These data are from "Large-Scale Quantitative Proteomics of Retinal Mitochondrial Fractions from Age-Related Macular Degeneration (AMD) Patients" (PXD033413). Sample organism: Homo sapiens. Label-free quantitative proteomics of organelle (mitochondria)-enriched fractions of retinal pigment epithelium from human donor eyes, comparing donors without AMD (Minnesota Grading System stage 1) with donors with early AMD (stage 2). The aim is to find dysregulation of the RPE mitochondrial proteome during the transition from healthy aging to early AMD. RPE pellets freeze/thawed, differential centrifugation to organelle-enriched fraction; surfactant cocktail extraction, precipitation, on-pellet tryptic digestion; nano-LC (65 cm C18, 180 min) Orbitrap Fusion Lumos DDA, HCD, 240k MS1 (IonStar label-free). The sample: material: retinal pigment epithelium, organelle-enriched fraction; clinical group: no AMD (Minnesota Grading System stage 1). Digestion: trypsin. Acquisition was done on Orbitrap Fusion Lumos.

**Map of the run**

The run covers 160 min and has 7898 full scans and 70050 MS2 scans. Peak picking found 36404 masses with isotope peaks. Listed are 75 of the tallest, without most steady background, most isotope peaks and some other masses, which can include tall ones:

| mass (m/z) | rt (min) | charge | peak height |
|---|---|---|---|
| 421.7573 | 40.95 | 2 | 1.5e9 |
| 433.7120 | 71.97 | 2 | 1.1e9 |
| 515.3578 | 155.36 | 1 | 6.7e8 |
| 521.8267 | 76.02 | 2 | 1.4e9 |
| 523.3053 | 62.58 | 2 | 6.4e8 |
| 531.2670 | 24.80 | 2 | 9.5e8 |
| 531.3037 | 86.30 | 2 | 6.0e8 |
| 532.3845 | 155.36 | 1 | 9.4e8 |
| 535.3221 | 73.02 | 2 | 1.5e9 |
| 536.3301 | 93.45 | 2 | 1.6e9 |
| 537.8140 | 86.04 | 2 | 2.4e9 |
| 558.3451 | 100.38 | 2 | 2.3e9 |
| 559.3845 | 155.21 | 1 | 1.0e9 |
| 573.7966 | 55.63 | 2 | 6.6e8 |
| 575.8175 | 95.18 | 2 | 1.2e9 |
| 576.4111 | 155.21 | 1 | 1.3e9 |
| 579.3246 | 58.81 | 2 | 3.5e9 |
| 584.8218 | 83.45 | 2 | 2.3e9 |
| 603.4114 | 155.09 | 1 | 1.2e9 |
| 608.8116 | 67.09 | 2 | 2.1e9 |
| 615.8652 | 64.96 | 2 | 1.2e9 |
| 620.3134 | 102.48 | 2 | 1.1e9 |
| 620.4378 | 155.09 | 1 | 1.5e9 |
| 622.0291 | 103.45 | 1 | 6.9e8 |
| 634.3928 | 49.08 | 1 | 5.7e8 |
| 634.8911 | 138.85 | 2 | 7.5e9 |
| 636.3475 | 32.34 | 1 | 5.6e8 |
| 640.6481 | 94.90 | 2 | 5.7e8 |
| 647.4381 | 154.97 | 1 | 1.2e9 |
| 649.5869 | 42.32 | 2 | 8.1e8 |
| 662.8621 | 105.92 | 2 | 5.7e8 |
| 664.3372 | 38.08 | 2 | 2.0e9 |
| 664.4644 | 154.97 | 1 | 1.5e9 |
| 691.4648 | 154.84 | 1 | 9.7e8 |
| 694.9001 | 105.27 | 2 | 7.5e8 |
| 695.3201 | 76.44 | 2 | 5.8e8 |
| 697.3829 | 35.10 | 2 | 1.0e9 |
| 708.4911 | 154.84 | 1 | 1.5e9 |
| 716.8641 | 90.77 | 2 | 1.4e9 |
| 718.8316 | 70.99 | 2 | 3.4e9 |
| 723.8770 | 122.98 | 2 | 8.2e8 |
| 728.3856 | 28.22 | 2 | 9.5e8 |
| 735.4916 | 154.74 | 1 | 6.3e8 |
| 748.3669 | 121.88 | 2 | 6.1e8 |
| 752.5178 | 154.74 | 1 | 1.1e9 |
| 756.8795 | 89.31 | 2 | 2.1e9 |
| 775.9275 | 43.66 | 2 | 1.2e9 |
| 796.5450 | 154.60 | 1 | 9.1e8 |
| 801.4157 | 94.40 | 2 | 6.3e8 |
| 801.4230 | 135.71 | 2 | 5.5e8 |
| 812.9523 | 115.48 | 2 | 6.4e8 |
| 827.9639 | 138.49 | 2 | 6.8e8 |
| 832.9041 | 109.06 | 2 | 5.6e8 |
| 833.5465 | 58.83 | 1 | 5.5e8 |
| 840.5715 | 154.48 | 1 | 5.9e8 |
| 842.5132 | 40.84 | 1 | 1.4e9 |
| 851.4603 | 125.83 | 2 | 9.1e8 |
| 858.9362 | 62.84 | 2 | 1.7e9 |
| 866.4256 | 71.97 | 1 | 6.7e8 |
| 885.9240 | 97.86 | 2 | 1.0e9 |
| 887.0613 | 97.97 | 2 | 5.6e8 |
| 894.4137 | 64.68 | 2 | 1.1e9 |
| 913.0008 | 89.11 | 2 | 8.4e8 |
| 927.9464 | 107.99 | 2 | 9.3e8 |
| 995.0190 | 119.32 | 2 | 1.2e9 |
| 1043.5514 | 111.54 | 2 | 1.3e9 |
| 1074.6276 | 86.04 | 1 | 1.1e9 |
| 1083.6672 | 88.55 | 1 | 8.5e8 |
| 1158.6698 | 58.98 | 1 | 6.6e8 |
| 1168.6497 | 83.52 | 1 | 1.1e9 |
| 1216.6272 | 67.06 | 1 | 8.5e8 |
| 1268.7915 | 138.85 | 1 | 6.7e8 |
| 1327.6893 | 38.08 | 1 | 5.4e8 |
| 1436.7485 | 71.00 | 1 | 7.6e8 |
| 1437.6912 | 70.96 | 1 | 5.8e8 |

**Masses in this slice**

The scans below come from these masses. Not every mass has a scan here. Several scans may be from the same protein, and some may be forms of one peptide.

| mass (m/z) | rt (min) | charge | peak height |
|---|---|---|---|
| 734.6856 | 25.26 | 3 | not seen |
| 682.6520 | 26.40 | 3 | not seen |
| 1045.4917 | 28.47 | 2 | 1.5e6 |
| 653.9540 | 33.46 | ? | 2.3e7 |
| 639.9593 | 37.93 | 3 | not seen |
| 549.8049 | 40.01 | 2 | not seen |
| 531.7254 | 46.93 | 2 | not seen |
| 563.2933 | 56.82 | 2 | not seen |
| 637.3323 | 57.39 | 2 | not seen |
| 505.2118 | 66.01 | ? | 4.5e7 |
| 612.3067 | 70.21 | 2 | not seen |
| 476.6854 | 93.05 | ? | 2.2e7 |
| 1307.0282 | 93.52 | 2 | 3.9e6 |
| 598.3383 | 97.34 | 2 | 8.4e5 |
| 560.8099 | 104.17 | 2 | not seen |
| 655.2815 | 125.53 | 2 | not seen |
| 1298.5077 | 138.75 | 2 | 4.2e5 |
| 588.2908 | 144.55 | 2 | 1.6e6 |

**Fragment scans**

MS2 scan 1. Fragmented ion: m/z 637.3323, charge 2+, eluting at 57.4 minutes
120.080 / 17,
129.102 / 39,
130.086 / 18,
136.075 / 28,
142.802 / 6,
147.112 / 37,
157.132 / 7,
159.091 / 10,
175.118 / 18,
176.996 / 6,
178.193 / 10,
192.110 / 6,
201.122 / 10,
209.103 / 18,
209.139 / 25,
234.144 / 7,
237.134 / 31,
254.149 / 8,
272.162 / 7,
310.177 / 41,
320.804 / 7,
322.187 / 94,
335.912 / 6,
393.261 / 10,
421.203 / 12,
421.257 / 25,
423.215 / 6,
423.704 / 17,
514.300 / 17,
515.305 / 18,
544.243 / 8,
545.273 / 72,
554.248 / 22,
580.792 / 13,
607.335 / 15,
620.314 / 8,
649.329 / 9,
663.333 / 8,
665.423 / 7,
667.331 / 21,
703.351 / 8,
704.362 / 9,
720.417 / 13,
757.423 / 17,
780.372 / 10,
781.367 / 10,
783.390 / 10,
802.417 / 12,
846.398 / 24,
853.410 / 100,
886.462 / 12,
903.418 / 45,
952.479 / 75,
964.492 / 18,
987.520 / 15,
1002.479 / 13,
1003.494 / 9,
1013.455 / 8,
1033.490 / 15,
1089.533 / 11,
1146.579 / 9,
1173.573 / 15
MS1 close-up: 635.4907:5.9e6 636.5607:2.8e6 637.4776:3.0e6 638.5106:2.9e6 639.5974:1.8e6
Proposed peptide: LAHVWLDEYK
Estimated confidence: 0.99
Source protein: Polypeptide N-acetylgalactosaminyltransferase 11 (GALNT11, Q8NCW6)
Fragment annotation: {"853.410": "y6", "322.187": "b3", "952.479": "y7", "545.273": "y8++", "310.177": "y2", "129.102": "y1-H2O", "147.112": "y1", "237.134": "internal-HV", "136.075": "imm(Y)", "421.257": "b4", "209.139": "internal-HV-CO", "554.248": "y4", "667.331": "y5", "964.492": "b8", "209.103": "internal-AH", "130.086": "y1-NH3", "607.335": "b5", "720.417": "b6", "580.792": "y9++", "421.203": "y3-H2O", "1089.533": "y8", "159.091": "imm(W)", "393.261": "a4", "544.243": "internal-WLDE", "157.132": "a2", "423.215": "internal-HVW"}

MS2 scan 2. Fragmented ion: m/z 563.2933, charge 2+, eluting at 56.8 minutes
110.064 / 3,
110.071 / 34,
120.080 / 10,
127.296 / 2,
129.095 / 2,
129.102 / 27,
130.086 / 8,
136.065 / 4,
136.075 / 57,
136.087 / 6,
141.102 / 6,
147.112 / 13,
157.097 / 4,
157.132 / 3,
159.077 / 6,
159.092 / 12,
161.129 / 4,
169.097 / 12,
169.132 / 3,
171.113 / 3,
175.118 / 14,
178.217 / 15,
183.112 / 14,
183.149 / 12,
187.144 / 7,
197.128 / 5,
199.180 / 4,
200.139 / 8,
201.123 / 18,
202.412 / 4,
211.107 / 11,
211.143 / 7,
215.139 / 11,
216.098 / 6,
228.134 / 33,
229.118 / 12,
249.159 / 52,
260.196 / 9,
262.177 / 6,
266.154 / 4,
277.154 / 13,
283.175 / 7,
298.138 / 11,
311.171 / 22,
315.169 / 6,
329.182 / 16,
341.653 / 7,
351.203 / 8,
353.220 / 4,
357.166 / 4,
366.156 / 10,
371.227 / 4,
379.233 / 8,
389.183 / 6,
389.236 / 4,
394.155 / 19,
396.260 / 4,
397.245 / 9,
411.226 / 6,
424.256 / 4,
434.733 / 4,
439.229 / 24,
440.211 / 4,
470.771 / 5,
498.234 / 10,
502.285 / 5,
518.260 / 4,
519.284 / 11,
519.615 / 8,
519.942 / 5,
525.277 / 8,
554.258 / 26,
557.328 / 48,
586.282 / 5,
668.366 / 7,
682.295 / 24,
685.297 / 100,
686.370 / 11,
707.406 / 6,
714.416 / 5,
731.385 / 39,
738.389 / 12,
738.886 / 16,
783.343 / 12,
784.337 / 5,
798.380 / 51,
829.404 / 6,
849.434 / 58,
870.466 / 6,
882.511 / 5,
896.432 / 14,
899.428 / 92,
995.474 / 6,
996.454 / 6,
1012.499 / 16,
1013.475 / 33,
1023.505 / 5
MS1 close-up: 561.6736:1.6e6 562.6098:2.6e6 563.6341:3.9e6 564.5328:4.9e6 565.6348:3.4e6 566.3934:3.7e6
Proposed peptide: LYYEPAELK
Estimated confidence: 0.99
Source protein: Phosphorylase b kinase regulatory subunit alpha, skeletal muscle isoform (PHKA1, P46020)
Fragment annotation: {"849.434": "y7", "136.075": "imm(Y)", "249.159": "a2", "557.328": "y5", "129.102": "y1-H2O", "1012.499": "y8", "147.112": "y1", "277.154": "b2", "686.370": "y6", "298.138": "internal-EPA", "498.234": "y8-NH3++", "260.196": "y2", "130.086": "y1-NH3", "668.366": "y6-H2O", "995.474": "y8-NH3", "389.236": "y3", "371.227": "y3-H2O"}
Probable second peptide in the scan: LNTIMDYTR (2+, m/z 563.78): y1 175.118, b2 228.134, b3 329.182, y3 439.229, y4 554.258, y5 685.297, y6 798.380, y7 899.428, y8 1013.475

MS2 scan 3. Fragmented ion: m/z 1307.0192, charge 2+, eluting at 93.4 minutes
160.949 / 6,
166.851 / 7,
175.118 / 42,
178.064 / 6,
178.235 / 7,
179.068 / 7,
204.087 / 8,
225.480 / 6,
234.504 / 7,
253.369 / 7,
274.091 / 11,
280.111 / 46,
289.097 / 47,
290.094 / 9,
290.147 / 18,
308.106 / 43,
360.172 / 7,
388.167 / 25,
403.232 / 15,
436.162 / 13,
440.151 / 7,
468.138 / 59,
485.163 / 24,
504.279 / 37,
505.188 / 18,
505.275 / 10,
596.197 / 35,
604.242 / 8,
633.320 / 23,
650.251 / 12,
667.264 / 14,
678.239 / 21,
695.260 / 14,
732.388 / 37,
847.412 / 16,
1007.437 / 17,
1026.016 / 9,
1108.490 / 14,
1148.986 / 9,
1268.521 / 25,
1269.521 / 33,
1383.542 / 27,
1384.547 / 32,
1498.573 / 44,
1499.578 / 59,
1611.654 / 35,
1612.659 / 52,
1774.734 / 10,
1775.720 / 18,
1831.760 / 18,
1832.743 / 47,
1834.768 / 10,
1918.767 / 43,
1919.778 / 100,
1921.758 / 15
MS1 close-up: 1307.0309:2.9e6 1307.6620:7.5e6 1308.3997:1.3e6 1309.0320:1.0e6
Proposed peptide: C(+57.02)FC(+57.02)QVSGYLDDC(+57.02)TC(+57.02)DVETIDR
Estimated confidence: 0.99
Source protein: ERO1-like protein alpha (ERO1A, Q96HE7)
Fragment annotation: {"1499.578": "y12 iso1", "468.138": "b3", "1612.659": "y13 iso1", "289.097": "internal-C(+57.02)Q", "280.111": "a2", "1498.573": "y12", "308.106": "b2", "1918.767": "y16", "175.118": "y1", "504.279": "y4", "732.388": "y6", "596.197": "b4", "1611.654": "y13", "1269.521": "y10 iso1", "1384.547": "y11 iso1", "1383.542": "y11", "388.167": "internal-C(+57.02)QV", "1268.521": "y10", "633.320": "y5", "678.239": "b5-NH3", "1831.760": "y15", "290.147": "y2", "1007.437": "y8", "847.412": "y7", "403.232": "y3", "667.264": "a5", "1108.490": "y9", "695.260": "b5", "436.162": "internal-FC(+57.02)Q", "1774.734": "y14", "290.094": "b2-H2O"}

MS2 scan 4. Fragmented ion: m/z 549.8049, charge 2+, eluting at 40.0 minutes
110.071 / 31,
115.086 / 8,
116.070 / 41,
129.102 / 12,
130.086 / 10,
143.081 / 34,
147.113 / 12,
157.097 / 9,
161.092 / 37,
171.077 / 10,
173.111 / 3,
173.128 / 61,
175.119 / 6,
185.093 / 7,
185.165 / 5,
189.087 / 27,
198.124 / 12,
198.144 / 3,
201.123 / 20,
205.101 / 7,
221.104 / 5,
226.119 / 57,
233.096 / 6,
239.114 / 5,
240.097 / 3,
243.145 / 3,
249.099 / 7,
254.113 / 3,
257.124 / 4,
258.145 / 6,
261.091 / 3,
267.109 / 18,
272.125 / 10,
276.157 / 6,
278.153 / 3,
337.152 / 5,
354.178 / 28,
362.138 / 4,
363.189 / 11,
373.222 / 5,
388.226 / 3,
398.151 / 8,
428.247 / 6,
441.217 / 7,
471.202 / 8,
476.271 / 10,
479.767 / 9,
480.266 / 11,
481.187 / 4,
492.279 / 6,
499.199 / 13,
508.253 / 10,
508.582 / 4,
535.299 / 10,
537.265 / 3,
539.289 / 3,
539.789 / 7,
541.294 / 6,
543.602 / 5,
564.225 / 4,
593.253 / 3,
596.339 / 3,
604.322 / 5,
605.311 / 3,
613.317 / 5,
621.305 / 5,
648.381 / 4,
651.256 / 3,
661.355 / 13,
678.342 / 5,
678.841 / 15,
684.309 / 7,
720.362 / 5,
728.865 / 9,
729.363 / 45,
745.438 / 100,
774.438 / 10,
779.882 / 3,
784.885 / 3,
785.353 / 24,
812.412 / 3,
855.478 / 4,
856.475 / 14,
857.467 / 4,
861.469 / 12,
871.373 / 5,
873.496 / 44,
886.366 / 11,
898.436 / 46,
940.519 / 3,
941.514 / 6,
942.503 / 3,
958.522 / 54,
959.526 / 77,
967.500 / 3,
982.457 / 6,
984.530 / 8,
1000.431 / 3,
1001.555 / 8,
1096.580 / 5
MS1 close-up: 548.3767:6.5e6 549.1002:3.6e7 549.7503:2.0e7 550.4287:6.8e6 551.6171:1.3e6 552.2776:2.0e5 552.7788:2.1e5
Proposed peptide: PQQPIFVNR
Estimated confidence: 0.99
Source protein: Polypeptide N-acetylgalactosaminyltransferase 11 (GALNT11, Q8NCW6)
Fragment annotation: {"745.438": "y6", "226.119": "b2", "873.496": "y7", "354.178": "b3", "856.475": "y7-NH3", "198.124": "a2", "535.299": "y4", "984.530": "y8-NH3", "1001.555": "y8", "175.119": "y1", "541.294": "p-NH3++", "337.152": "b3-NH3", "373.222": "y6++", "648.381": "y5"}

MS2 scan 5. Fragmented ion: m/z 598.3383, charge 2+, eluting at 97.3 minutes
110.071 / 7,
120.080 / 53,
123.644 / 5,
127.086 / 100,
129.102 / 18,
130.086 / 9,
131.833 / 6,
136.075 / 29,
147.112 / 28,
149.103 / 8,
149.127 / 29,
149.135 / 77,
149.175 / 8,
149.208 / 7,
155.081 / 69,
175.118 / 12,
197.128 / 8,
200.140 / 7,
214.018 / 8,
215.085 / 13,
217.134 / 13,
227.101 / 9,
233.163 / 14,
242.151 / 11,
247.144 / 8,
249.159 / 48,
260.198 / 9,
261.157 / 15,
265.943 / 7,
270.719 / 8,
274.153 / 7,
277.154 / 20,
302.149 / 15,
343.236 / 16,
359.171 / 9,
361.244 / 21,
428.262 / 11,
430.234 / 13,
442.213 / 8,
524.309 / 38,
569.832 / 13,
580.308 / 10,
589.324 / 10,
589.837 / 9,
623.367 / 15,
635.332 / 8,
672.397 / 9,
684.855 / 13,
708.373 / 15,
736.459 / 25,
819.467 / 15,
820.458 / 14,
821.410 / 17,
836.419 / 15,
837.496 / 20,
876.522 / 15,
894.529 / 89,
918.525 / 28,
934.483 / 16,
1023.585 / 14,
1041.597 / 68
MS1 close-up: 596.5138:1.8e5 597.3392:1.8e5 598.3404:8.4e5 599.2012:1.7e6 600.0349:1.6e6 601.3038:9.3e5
Proposed peptide: GPFGTLVYTIK
Estimated confidence: 0.99
Source protein: Metalloproteinase inhibitor 3 (TIMP3, P35625)
Fragment annotation: {"127.086": "a2", "894.529": "y8", "155.081": "b2", "1041.597": "y9", "120.080": "imm(F)", "524.309": "y4", "136.075": "imm(Y)", "147.112": "y1", "736.459": "y6", "361.244": "y3", "129.102": "y1-H2O", "343.236": "y3-H2O", "302.149": "b3", "876.522": "y8-H2O", "1023.585": "y9-H2O", "569.832": "y10++", "260.198": "y2", "359.171": "b4", "130.086": "y1-NH3", "442.213": "b5-H2O", "274.153": "a3"}

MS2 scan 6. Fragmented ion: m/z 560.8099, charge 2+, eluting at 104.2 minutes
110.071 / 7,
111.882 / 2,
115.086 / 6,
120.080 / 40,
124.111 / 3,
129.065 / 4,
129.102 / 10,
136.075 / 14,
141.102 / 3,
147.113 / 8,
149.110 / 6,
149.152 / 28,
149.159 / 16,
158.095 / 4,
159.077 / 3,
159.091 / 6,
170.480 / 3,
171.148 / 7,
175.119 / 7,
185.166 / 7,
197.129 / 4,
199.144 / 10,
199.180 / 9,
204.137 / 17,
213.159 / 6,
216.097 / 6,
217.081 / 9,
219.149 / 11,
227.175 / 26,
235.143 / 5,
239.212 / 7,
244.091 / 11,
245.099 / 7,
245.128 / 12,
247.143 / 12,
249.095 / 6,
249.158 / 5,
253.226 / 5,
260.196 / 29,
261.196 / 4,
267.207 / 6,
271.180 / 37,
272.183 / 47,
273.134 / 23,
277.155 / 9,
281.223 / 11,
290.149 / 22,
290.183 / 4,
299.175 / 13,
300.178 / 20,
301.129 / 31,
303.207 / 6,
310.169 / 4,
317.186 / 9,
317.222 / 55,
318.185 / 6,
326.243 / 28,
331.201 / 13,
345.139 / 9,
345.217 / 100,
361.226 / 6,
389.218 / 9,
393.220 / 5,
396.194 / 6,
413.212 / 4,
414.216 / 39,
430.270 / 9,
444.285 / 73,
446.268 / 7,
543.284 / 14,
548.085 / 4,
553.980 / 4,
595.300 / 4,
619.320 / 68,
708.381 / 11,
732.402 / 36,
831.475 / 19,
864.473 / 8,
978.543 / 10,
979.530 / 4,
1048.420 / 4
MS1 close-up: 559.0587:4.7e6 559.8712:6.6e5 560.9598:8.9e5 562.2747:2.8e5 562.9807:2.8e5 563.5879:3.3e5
Proposed peptide: AAFVLPEFAR
Estimated confidence: 0.99
Source protein: Spermidine synthase (SRM, P19623)
Fragment annotation: {"619.320": "y5", "120.080": "imm(F)", "732.402": "y6", "290.149": "b3", "831.475": "y7", "978.543": "y8", "389.218": "b4", "175.119": "y1", "361.226": "a4", "115.086": "a2", "393.220": "y3", "158.095": "y1-NH3", "310.169": "y5++"}

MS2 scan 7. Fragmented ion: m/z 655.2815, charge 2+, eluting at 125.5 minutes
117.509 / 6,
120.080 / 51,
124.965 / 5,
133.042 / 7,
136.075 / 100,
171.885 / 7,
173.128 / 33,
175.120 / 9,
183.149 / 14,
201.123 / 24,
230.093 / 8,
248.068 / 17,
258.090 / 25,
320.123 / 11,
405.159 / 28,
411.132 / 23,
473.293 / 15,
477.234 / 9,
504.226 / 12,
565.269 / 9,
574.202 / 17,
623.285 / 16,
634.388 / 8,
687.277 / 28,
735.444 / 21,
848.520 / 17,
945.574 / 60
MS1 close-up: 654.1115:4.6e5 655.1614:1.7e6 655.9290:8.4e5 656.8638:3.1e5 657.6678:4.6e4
Proposed peptide: SC(+57.02)YYLPC(+57.02)FVT
Estimated confidence: 0.80
Source protein: Metalloproteinase inhibitor 3 (TIMP3, P35625), if the peptide is right
Fragment annotation: {"136.075": "imm(Y)", "120.080": "imm(F)", "405.159": "internal-PC(+57.02)F", "687.277": "b5", "258.090": "internal-PC(+57.02)", "201.123": "y2-H2O", "411.132": "b3", "574.202": "b4", "248.068": "b2", "623.285": "y5", "504.226": "internal-PC(+57.02)FV", "230.093": "internal-PC(+57.02)-CO", "133.042": "imm(C(cam))"}

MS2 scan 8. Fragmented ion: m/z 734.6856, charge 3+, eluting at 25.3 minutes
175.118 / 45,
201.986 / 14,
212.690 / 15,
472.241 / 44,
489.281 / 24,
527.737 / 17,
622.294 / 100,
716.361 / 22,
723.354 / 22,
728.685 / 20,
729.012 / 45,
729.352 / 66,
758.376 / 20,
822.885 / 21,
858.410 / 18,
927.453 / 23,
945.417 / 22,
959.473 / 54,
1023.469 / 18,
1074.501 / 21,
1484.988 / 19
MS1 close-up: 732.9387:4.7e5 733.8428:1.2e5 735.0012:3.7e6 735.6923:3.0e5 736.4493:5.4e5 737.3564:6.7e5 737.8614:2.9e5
Proposed peptide: RRPYGSPEGQDTMTHNSLR
Estimated confidence: 0.90
Source protein: Polypeptide N-acetylgalactosaminyltransferase 11 (GALNT11, Q8NCW6)
Fragment annotation: {"622.294": "b11++", "729.352": "p-NH3+++ iso1", "959.473": "y8", "175.118": "y1", "729.012": "p-NH3+++", "472.241": "b8++", "489.281": "y4", "945.417": "y17++", "1074.501": "y9", "728.685": "p-H2O+++", "1023.469": "y18++", "858.410": "y7"}

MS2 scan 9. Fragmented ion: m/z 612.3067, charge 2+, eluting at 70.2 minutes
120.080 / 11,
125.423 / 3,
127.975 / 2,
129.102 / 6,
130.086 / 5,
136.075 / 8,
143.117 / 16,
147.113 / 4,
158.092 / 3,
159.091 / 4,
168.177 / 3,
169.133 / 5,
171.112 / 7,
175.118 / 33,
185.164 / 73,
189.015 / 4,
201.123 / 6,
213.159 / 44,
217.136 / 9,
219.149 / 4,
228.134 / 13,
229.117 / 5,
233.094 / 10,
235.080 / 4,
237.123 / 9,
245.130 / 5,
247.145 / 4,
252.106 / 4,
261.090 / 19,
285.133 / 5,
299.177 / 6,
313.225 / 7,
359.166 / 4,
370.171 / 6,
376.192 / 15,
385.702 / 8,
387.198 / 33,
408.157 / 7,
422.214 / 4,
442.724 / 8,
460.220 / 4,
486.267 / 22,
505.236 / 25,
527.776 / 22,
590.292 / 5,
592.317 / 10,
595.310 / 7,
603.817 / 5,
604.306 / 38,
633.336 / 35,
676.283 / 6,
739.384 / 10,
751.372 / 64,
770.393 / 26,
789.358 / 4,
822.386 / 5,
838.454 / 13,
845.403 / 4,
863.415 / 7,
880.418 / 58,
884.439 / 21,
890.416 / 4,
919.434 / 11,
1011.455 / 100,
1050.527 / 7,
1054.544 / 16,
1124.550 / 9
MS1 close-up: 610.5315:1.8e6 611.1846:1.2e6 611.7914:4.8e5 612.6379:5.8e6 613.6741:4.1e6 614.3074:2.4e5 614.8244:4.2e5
Proposed peptide: VLMEFVENSR
Estimated confidence: 0.99
Source protein: Choline transporter-like protein 1 (SLC44A1, Q8WWI5)
Fragment annotation: {"1011.455": "y8", "185.164": "a2", "751.372": "y6", "880.418": "y7", "213.159": "b2", "604.306": "y5", "175.118": "y1", "505.236": "y4", "261.090": "internal-ME", "376.192": "y3", "120.080": "imm(F)", "233.094": "internal-ME-CO", "1124.550": "y9", "217.136": "internal-LM-CO", "408.157": "internal-MEF", "201.123": "internal-VE-CO", "245.130": "internal-LM", "229.117": "internal-VE", "219.149": "internal-FV-CO", "359.166": "y3-NH3", "247.145": "internal-FV", "158.092": "y1-NH3"}

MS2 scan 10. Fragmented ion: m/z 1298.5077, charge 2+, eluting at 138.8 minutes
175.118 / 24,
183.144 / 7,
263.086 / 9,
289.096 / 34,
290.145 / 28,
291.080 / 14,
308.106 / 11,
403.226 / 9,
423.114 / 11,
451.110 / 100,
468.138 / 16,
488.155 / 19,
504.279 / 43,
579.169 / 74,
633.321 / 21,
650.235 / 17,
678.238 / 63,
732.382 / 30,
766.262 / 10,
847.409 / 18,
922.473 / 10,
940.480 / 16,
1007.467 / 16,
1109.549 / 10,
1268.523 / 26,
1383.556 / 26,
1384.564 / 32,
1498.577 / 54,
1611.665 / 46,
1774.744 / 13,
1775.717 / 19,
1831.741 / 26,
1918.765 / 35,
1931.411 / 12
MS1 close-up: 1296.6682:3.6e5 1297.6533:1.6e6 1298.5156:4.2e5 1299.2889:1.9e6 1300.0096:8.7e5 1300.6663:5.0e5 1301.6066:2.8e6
Relative to scan 3, this peptide measures about 17.02 Da lighter. The peaks in common include that scan's y7, y10, y11, y12, y13, y14, y15 and y16. Shifted by that mass: that scan's b2 to 291.080, b3 to 451.110, b4 to 579.169, b5 to 678.238.
Proposed peptide: C(+39.99)FC(+57.02)QVSGYLDDC(+57.02)TC(+57.02)DVETIDR
Estimated confidence: 0.75
Source protein: ERO1-like protein alpha (ERO1A, Q96HE7), if the peptide is right
Fragment annotation: {"451.110": "b3", "579.169": "b4", "678.238": "b5", "1498.577": "y12", "1611.665": "y13", "504.279": "y4", "1918.765": "y16", "289.096": "internal-C(+57.02)Q", "1384.564": "y11 iso1", "732.382": "y6", "290.145": "y2", "1831.741": "y15", "1268.523": "y10", "1383.556": "y11", "175.118": "y1", "633.321": "y5", "847.409": "y7", "291.080": "b2", "1774.744": "y14", "308.106": "internal-FC(+57.02)", "423.114": "a3", "263.086": "a2", "403.226": "y3"}

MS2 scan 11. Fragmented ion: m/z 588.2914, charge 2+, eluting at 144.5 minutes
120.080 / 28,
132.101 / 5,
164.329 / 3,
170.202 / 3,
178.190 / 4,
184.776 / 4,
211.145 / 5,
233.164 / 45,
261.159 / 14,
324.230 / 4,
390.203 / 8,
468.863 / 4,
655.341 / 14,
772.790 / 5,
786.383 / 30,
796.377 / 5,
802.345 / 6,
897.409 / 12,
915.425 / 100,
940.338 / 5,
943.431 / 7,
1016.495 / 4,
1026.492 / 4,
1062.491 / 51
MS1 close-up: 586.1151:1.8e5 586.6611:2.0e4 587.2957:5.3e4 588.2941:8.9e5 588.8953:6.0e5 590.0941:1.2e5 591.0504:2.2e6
Proposed peptide: LFEMQPVSD(-18.01)K
Estimated confidence: 0.30
Other contenders: LFEMQPVS(-18.01)DK (0.10)
Source protein: Rhodopsin kinase GRK7 (GRK7, Q8WTQ7), if the peptide is right
Fragment annotation for the first candidate: {"915.425": "y8", "1062.491": "y9", "233.164": "a2", "786.383": "y7", "120.080": "imm(F)", "261.159": "b2", "655.341": "y6", "897.409": "y8-H2O", "390.203": "b3"}

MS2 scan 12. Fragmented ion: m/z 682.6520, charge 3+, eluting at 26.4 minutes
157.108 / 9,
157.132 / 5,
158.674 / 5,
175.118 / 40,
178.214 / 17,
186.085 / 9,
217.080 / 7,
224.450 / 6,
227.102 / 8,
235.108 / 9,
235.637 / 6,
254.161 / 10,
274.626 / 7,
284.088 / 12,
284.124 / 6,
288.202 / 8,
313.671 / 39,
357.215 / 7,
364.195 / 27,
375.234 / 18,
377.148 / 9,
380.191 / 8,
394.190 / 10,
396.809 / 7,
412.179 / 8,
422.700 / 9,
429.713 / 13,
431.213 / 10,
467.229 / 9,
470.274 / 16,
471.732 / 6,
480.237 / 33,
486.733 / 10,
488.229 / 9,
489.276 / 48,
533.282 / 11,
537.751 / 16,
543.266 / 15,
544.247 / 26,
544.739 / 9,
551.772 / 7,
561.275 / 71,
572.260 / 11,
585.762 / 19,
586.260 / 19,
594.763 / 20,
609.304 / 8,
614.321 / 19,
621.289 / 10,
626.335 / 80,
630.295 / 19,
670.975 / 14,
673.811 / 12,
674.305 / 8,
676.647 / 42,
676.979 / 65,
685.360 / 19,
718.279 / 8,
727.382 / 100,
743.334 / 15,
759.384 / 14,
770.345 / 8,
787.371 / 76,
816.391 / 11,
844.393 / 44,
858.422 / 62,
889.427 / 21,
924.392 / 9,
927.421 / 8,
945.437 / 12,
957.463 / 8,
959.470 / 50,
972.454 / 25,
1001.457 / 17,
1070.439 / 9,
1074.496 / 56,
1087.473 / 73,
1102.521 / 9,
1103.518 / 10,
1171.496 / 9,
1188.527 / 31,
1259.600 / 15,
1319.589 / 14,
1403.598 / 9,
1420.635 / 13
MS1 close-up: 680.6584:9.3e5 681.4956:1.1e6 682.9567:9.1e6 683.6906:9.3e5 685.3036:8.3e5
Relative to scan 8, the neutral mass is about 156.10 Da lighter. The peaks in common include scan 8's y1, y4, y7, y8 and y9. Moved by the same mass, divided by the ion's charge: that scan's b8++ to 394.190 (b7++ here), b11++ to 544.247 (b10++ here).
Proposed peptide: RPYGSPEGQDTMTHNSLR
Estimated confidence: 0.99
Source protein: Polypeptide N-acetylgalactosaminyltransferase 11 (GALNT11, Q8NCW6)
Fragment annotation: {"727.382": "y6", "626.335": "y5", "787.371": "b7", "1087.473": "b10", "561.275": "b5", "676.979": "p-NH3+++", "858.422": "y7", "1074.496": "y9", "959.470": "y8", "489.276": "y4", "844.393": "b8", "676.647": "p-H2O+++", "175.118": "y1", "313.671": "y5++", "480.237": "y8++", "1188.527": "b11", "364.195": "y6++", "544.247": "b10++", "972.454": "b9", "594.763": "b11++", "630.295": "y11++", "586.260": "b11-NH3++", "585.762": "b11-H2O++", "375.234": "y3", "537.751": "y9++", "743.334": "y13++", "543.266": "b5-H2O", "429.713": "y7++", "533.282": "a5", "621.289": "y11-H2O++", "486.733": "b9++", "394.190": "b7++", "254.161": "b2", "186.085": "internal-GQ", "422.700": "b8++", "1070.439": "b10-NH3", "1171.496": "b11-NH3", "1403.598": "b13-NH3", "157.108": "y1-H2O", "927.421": "b17-H2O++", "609.304": "y5-NH3", "227.102": "internal-PE", "288.202": "y2", "770.345": "b7-NH3", "412.179": "internal-PEGQ", "217.080": "internal-DT", "471.732": "y8-NH3++", "284.124": "internal-PEG"}

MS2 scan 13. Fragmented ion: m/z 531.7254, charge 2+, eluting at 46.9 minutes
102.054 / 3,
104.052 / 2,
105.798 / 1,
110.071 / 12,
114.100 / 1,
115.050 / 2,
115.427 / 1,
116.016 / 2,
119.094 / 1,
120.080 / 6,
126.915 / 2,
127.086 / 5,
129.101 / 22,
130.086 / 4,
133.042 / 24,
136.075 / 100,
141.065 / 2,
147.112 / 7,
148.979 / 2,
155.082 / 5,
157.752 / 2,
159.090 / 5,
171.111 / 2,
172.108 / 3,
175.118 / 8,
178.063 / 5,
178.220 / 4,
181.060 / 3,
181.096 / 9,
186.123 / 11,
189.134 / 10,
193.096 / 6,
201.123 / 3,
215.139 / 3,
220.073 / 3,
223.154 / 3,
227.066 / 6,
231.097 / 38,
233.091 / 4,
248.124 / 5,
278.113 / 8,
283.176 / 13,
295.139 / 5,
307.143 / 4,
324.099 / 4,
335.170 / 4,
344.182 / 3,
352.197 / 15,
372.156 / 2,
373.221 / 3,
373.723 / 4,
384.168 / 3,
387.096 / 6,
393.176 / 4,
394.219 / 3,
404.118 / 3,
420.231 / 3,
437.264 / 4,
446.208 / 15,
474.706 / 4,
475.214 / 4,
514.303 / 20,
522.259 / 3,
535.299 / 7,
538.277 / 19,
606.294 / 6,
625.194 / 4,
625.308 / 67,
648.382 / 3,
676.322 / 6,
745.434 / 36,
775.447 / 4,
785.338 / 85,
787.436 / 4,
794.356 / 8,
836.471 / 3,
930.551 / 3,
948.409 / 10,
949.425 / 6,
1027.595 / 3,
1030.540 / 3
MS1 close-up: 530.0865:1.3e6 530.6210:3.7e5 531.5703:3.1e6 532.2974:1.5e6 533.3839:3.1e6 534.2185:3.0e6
Proposed peptide: GGYC(+57.02)SWYR(+14.02)
Estimated confidence: 0.90
Source protein: Metalloproteinase inhibitor 3 (TIMP3, P35625)
Fragment annotation: {"136.075": "imm(Y)", "785.338": "y5", "625.308": "y4", "133.042": "imm(C(cam))", "538.277": "y3", "352.197": "y2", "189.134": "y1", "948.409": "y6", "278.113": "b3", "159.090": "imm(W)", "335.170": "y2-NH3", "393.176": "y5++", "324.099": "internal-YC(+57.02)", "474.706": "y6++", "172.108": "y1-NH3", "384.168": "y5-H2O++", "115.050": "b2"}

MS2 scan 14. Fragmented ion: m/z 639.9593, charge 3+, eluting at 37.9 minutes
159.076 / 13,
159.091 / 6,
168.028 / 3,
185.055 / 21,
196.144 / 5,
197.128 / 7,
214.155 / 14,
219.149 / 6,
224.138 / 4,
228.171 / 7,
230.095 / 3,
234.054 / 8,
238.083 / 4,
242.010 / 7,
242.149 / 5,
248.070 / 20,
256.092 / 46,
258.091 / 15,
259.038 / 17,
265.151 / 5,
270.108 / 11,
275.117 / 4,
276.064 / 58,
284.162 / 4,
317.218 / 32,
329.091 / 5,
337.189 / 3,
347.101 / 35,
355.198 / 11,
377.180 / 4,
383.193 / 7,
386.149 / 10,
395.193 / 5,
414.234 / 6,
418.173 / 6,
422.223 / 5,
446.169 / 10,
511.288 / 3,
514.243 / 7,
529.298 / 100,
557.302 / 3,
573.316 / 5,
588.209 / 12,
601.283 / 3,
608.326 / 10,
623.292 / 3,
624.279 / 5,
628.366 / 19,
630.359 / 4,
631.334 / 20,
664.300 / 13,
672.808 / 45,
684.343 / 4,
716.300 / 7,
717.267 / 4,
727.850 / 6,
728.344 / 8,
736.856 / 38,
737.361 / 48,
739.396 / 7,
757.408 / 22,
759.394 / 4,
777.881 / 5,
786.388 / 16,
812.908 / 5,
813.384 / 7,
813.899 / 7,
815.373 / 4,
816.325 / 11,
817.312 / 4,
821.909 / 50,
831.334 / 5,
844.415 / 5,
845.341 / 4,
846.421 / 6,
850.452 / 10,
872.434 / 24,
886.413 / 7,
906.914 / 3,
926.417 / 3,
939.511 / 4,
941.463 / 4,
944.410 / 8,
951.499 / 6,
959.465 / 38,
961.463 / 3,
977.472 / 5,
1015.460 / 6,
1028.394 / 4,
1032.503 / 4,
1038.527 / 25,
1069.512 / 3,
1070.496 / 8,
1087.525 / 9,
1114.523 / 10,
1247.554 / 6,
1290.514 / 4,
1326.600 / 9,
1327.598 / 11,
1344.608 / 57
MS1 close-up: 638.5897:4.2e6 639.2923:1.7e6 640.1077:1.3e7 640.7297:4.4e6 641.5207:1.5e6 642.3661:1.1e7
Proposed peptide: DC(+57.02)AVKPC(+57.02)QSDEVPDGIK
Estimated confidence: 0.99
Source protein: ERO1-like protein alpha (ERO1A, Q96HE7)
Fragment annotation: {"529.298": "y5", "276.064": "b2", "1344.608": "y12", "821.909": "y15++", "737.361": "y13++ iso1", "672.808": "y12++", "736.856": "y13++", "959.465": "y9", "347.101": "b3", "317.218": "y3", "872.434": "y8", "757.408": "y7", "248.070": "a2", "628.366": "y6", "786.388": "y14++", "258.091": "internal-PC(+57.02)", "664.300": "y12-NH3++", "588.209": "internal-PC(+57.02)QSD", "270.108": "internal-PDG", "1327.598": "y12-H2O iso1", "446.169": "b4", "386.149": "internal-PC(+57.02)Q", "1087.525": "y10", "1326.600": "y12-H2O", "728.344": "y13-NH3++", "1070.496": "y10-NH3", "228.171": "internal-VK", "383.193": "internal-PDGI", "197.128": "internal-VP", "739.396": "y7-H2O", "514.243": "internal-KPC(+57.02)Q", "1247.554": "y11", "414.234": "y4-H2O", "727.850": "y13-H2O++", "418.173": "a4", "812.908": "y15-H2O++", "265.151": "y5++", "624.279": "y11++", "329.091": "b3-H2O", "777.881": "y14-NH3++", "941.463": "y9-H2O", "1290.514": "b11", "511.288": "y5-H2O", "230.095": "internal-PC(+57.02)-CO", "1069.512": "y10-H2O"}

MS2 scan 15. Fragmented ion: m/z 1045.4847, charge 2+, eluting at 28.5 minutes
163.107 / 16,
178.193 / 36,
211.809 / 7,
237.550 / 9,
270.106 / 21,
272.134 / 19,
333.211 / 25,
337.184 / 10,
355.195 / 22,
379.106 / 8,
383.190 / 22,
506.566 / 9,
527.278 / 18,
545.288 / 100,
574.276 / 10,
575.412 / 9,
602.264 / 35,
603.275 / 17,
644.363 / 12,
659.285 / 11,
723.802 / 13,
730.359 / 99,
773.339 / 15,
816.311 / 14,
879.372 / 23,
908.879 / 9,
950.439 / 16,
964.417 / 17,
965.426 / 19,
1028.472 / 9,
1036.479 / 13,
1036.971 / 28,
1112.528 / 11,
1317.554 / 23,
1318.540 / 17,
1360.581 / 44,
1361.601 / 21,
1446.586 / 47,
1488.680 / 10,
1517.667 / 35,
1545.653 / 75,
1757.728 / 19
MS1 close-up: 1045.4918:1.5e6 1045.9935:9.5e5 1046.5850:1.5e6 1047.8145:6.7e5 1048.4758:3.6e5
Proposed peptide: no confident match

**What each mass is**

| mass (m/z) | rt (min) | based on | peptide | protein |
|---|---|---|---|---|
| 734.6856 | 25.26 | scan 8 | RRPYGSPEGQDTMTHNSLR | GALNT11 |
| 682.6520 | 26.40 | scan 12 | RPYGSPEGQDTMTHNSLR | GALNT11 |
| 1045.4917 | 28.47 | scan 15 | unknown | - |
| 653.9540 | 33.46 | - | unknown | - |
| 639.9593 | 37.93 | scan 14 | DC(+57.02)AVKPC(+57.02)QSDEVPDGIK | ERO1A |
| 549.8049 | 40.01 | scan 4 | PQQPIFVNR | GALNT11 |
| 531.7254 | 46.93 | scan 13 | GGYC(+57.02)SWYR(+14.02) | TIMP3 |
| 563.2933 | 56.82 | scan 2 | LYYEPAELK | PHKA1 |
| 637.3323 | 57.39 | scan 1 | LAHVWLDEYK | GALNT11 |
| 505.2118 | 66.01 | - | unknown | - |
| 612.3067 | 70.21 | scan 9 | VLMEFVENSR | SLC44A1 |
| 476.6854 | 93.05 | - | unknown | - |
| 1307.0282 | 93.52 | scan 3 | C(+57.02)FC(+57.02)QVSGYLDDC(+57.02)TC(+57.02)DVETIDR | ERO1A |
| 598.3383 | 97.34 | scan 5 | GPFGTLVYTIK | TIMP3 |
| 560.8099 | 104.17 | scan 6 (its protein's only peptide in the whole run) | AAFVLPEFAR | SRM (rests on one peptide) |
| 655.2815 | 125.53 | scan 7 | SC(+57.02)YYLPC(+57.02)FVT (uncertain) | TIMP3, if the peptide is right |
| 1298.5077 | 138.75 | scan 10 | C(+39.99)FC(+57.02)QVSGYLDDC(+57.02)TC(+57.02)DVETIDR (uncertain) | ERO1A, if the peptide is right |
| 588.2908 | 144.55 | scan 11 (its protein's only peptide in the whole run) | LFEMQPVSD(-18.01)K (only a guess) | GRK7, if the peptide is right (rests on one peptide) |

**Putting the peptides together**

- Scans 1, 4, 8 and 12: 4 peptides of Polypeptide N-acetylgalactosaminyltransferase 11 (GALNT11, Q8NCW6). These scans cover residues 383-411 and 464-472 of its 608 residues.
- Scans 3 and 14: 2 peptides of ERO1-like protein alpha (ERO1A, Q96HE7). These scans cover residues 35-55 and 98-114 of its 468 residues. Scan 10 may belong here too.
- Scans 5 and 13: 2 peptides of Metalloproteinase inhibitor 3 (TIMP3, P35625). These scans cover residues 55-65 and 189-196 of its 211 residues. Scan 7 may belong here too.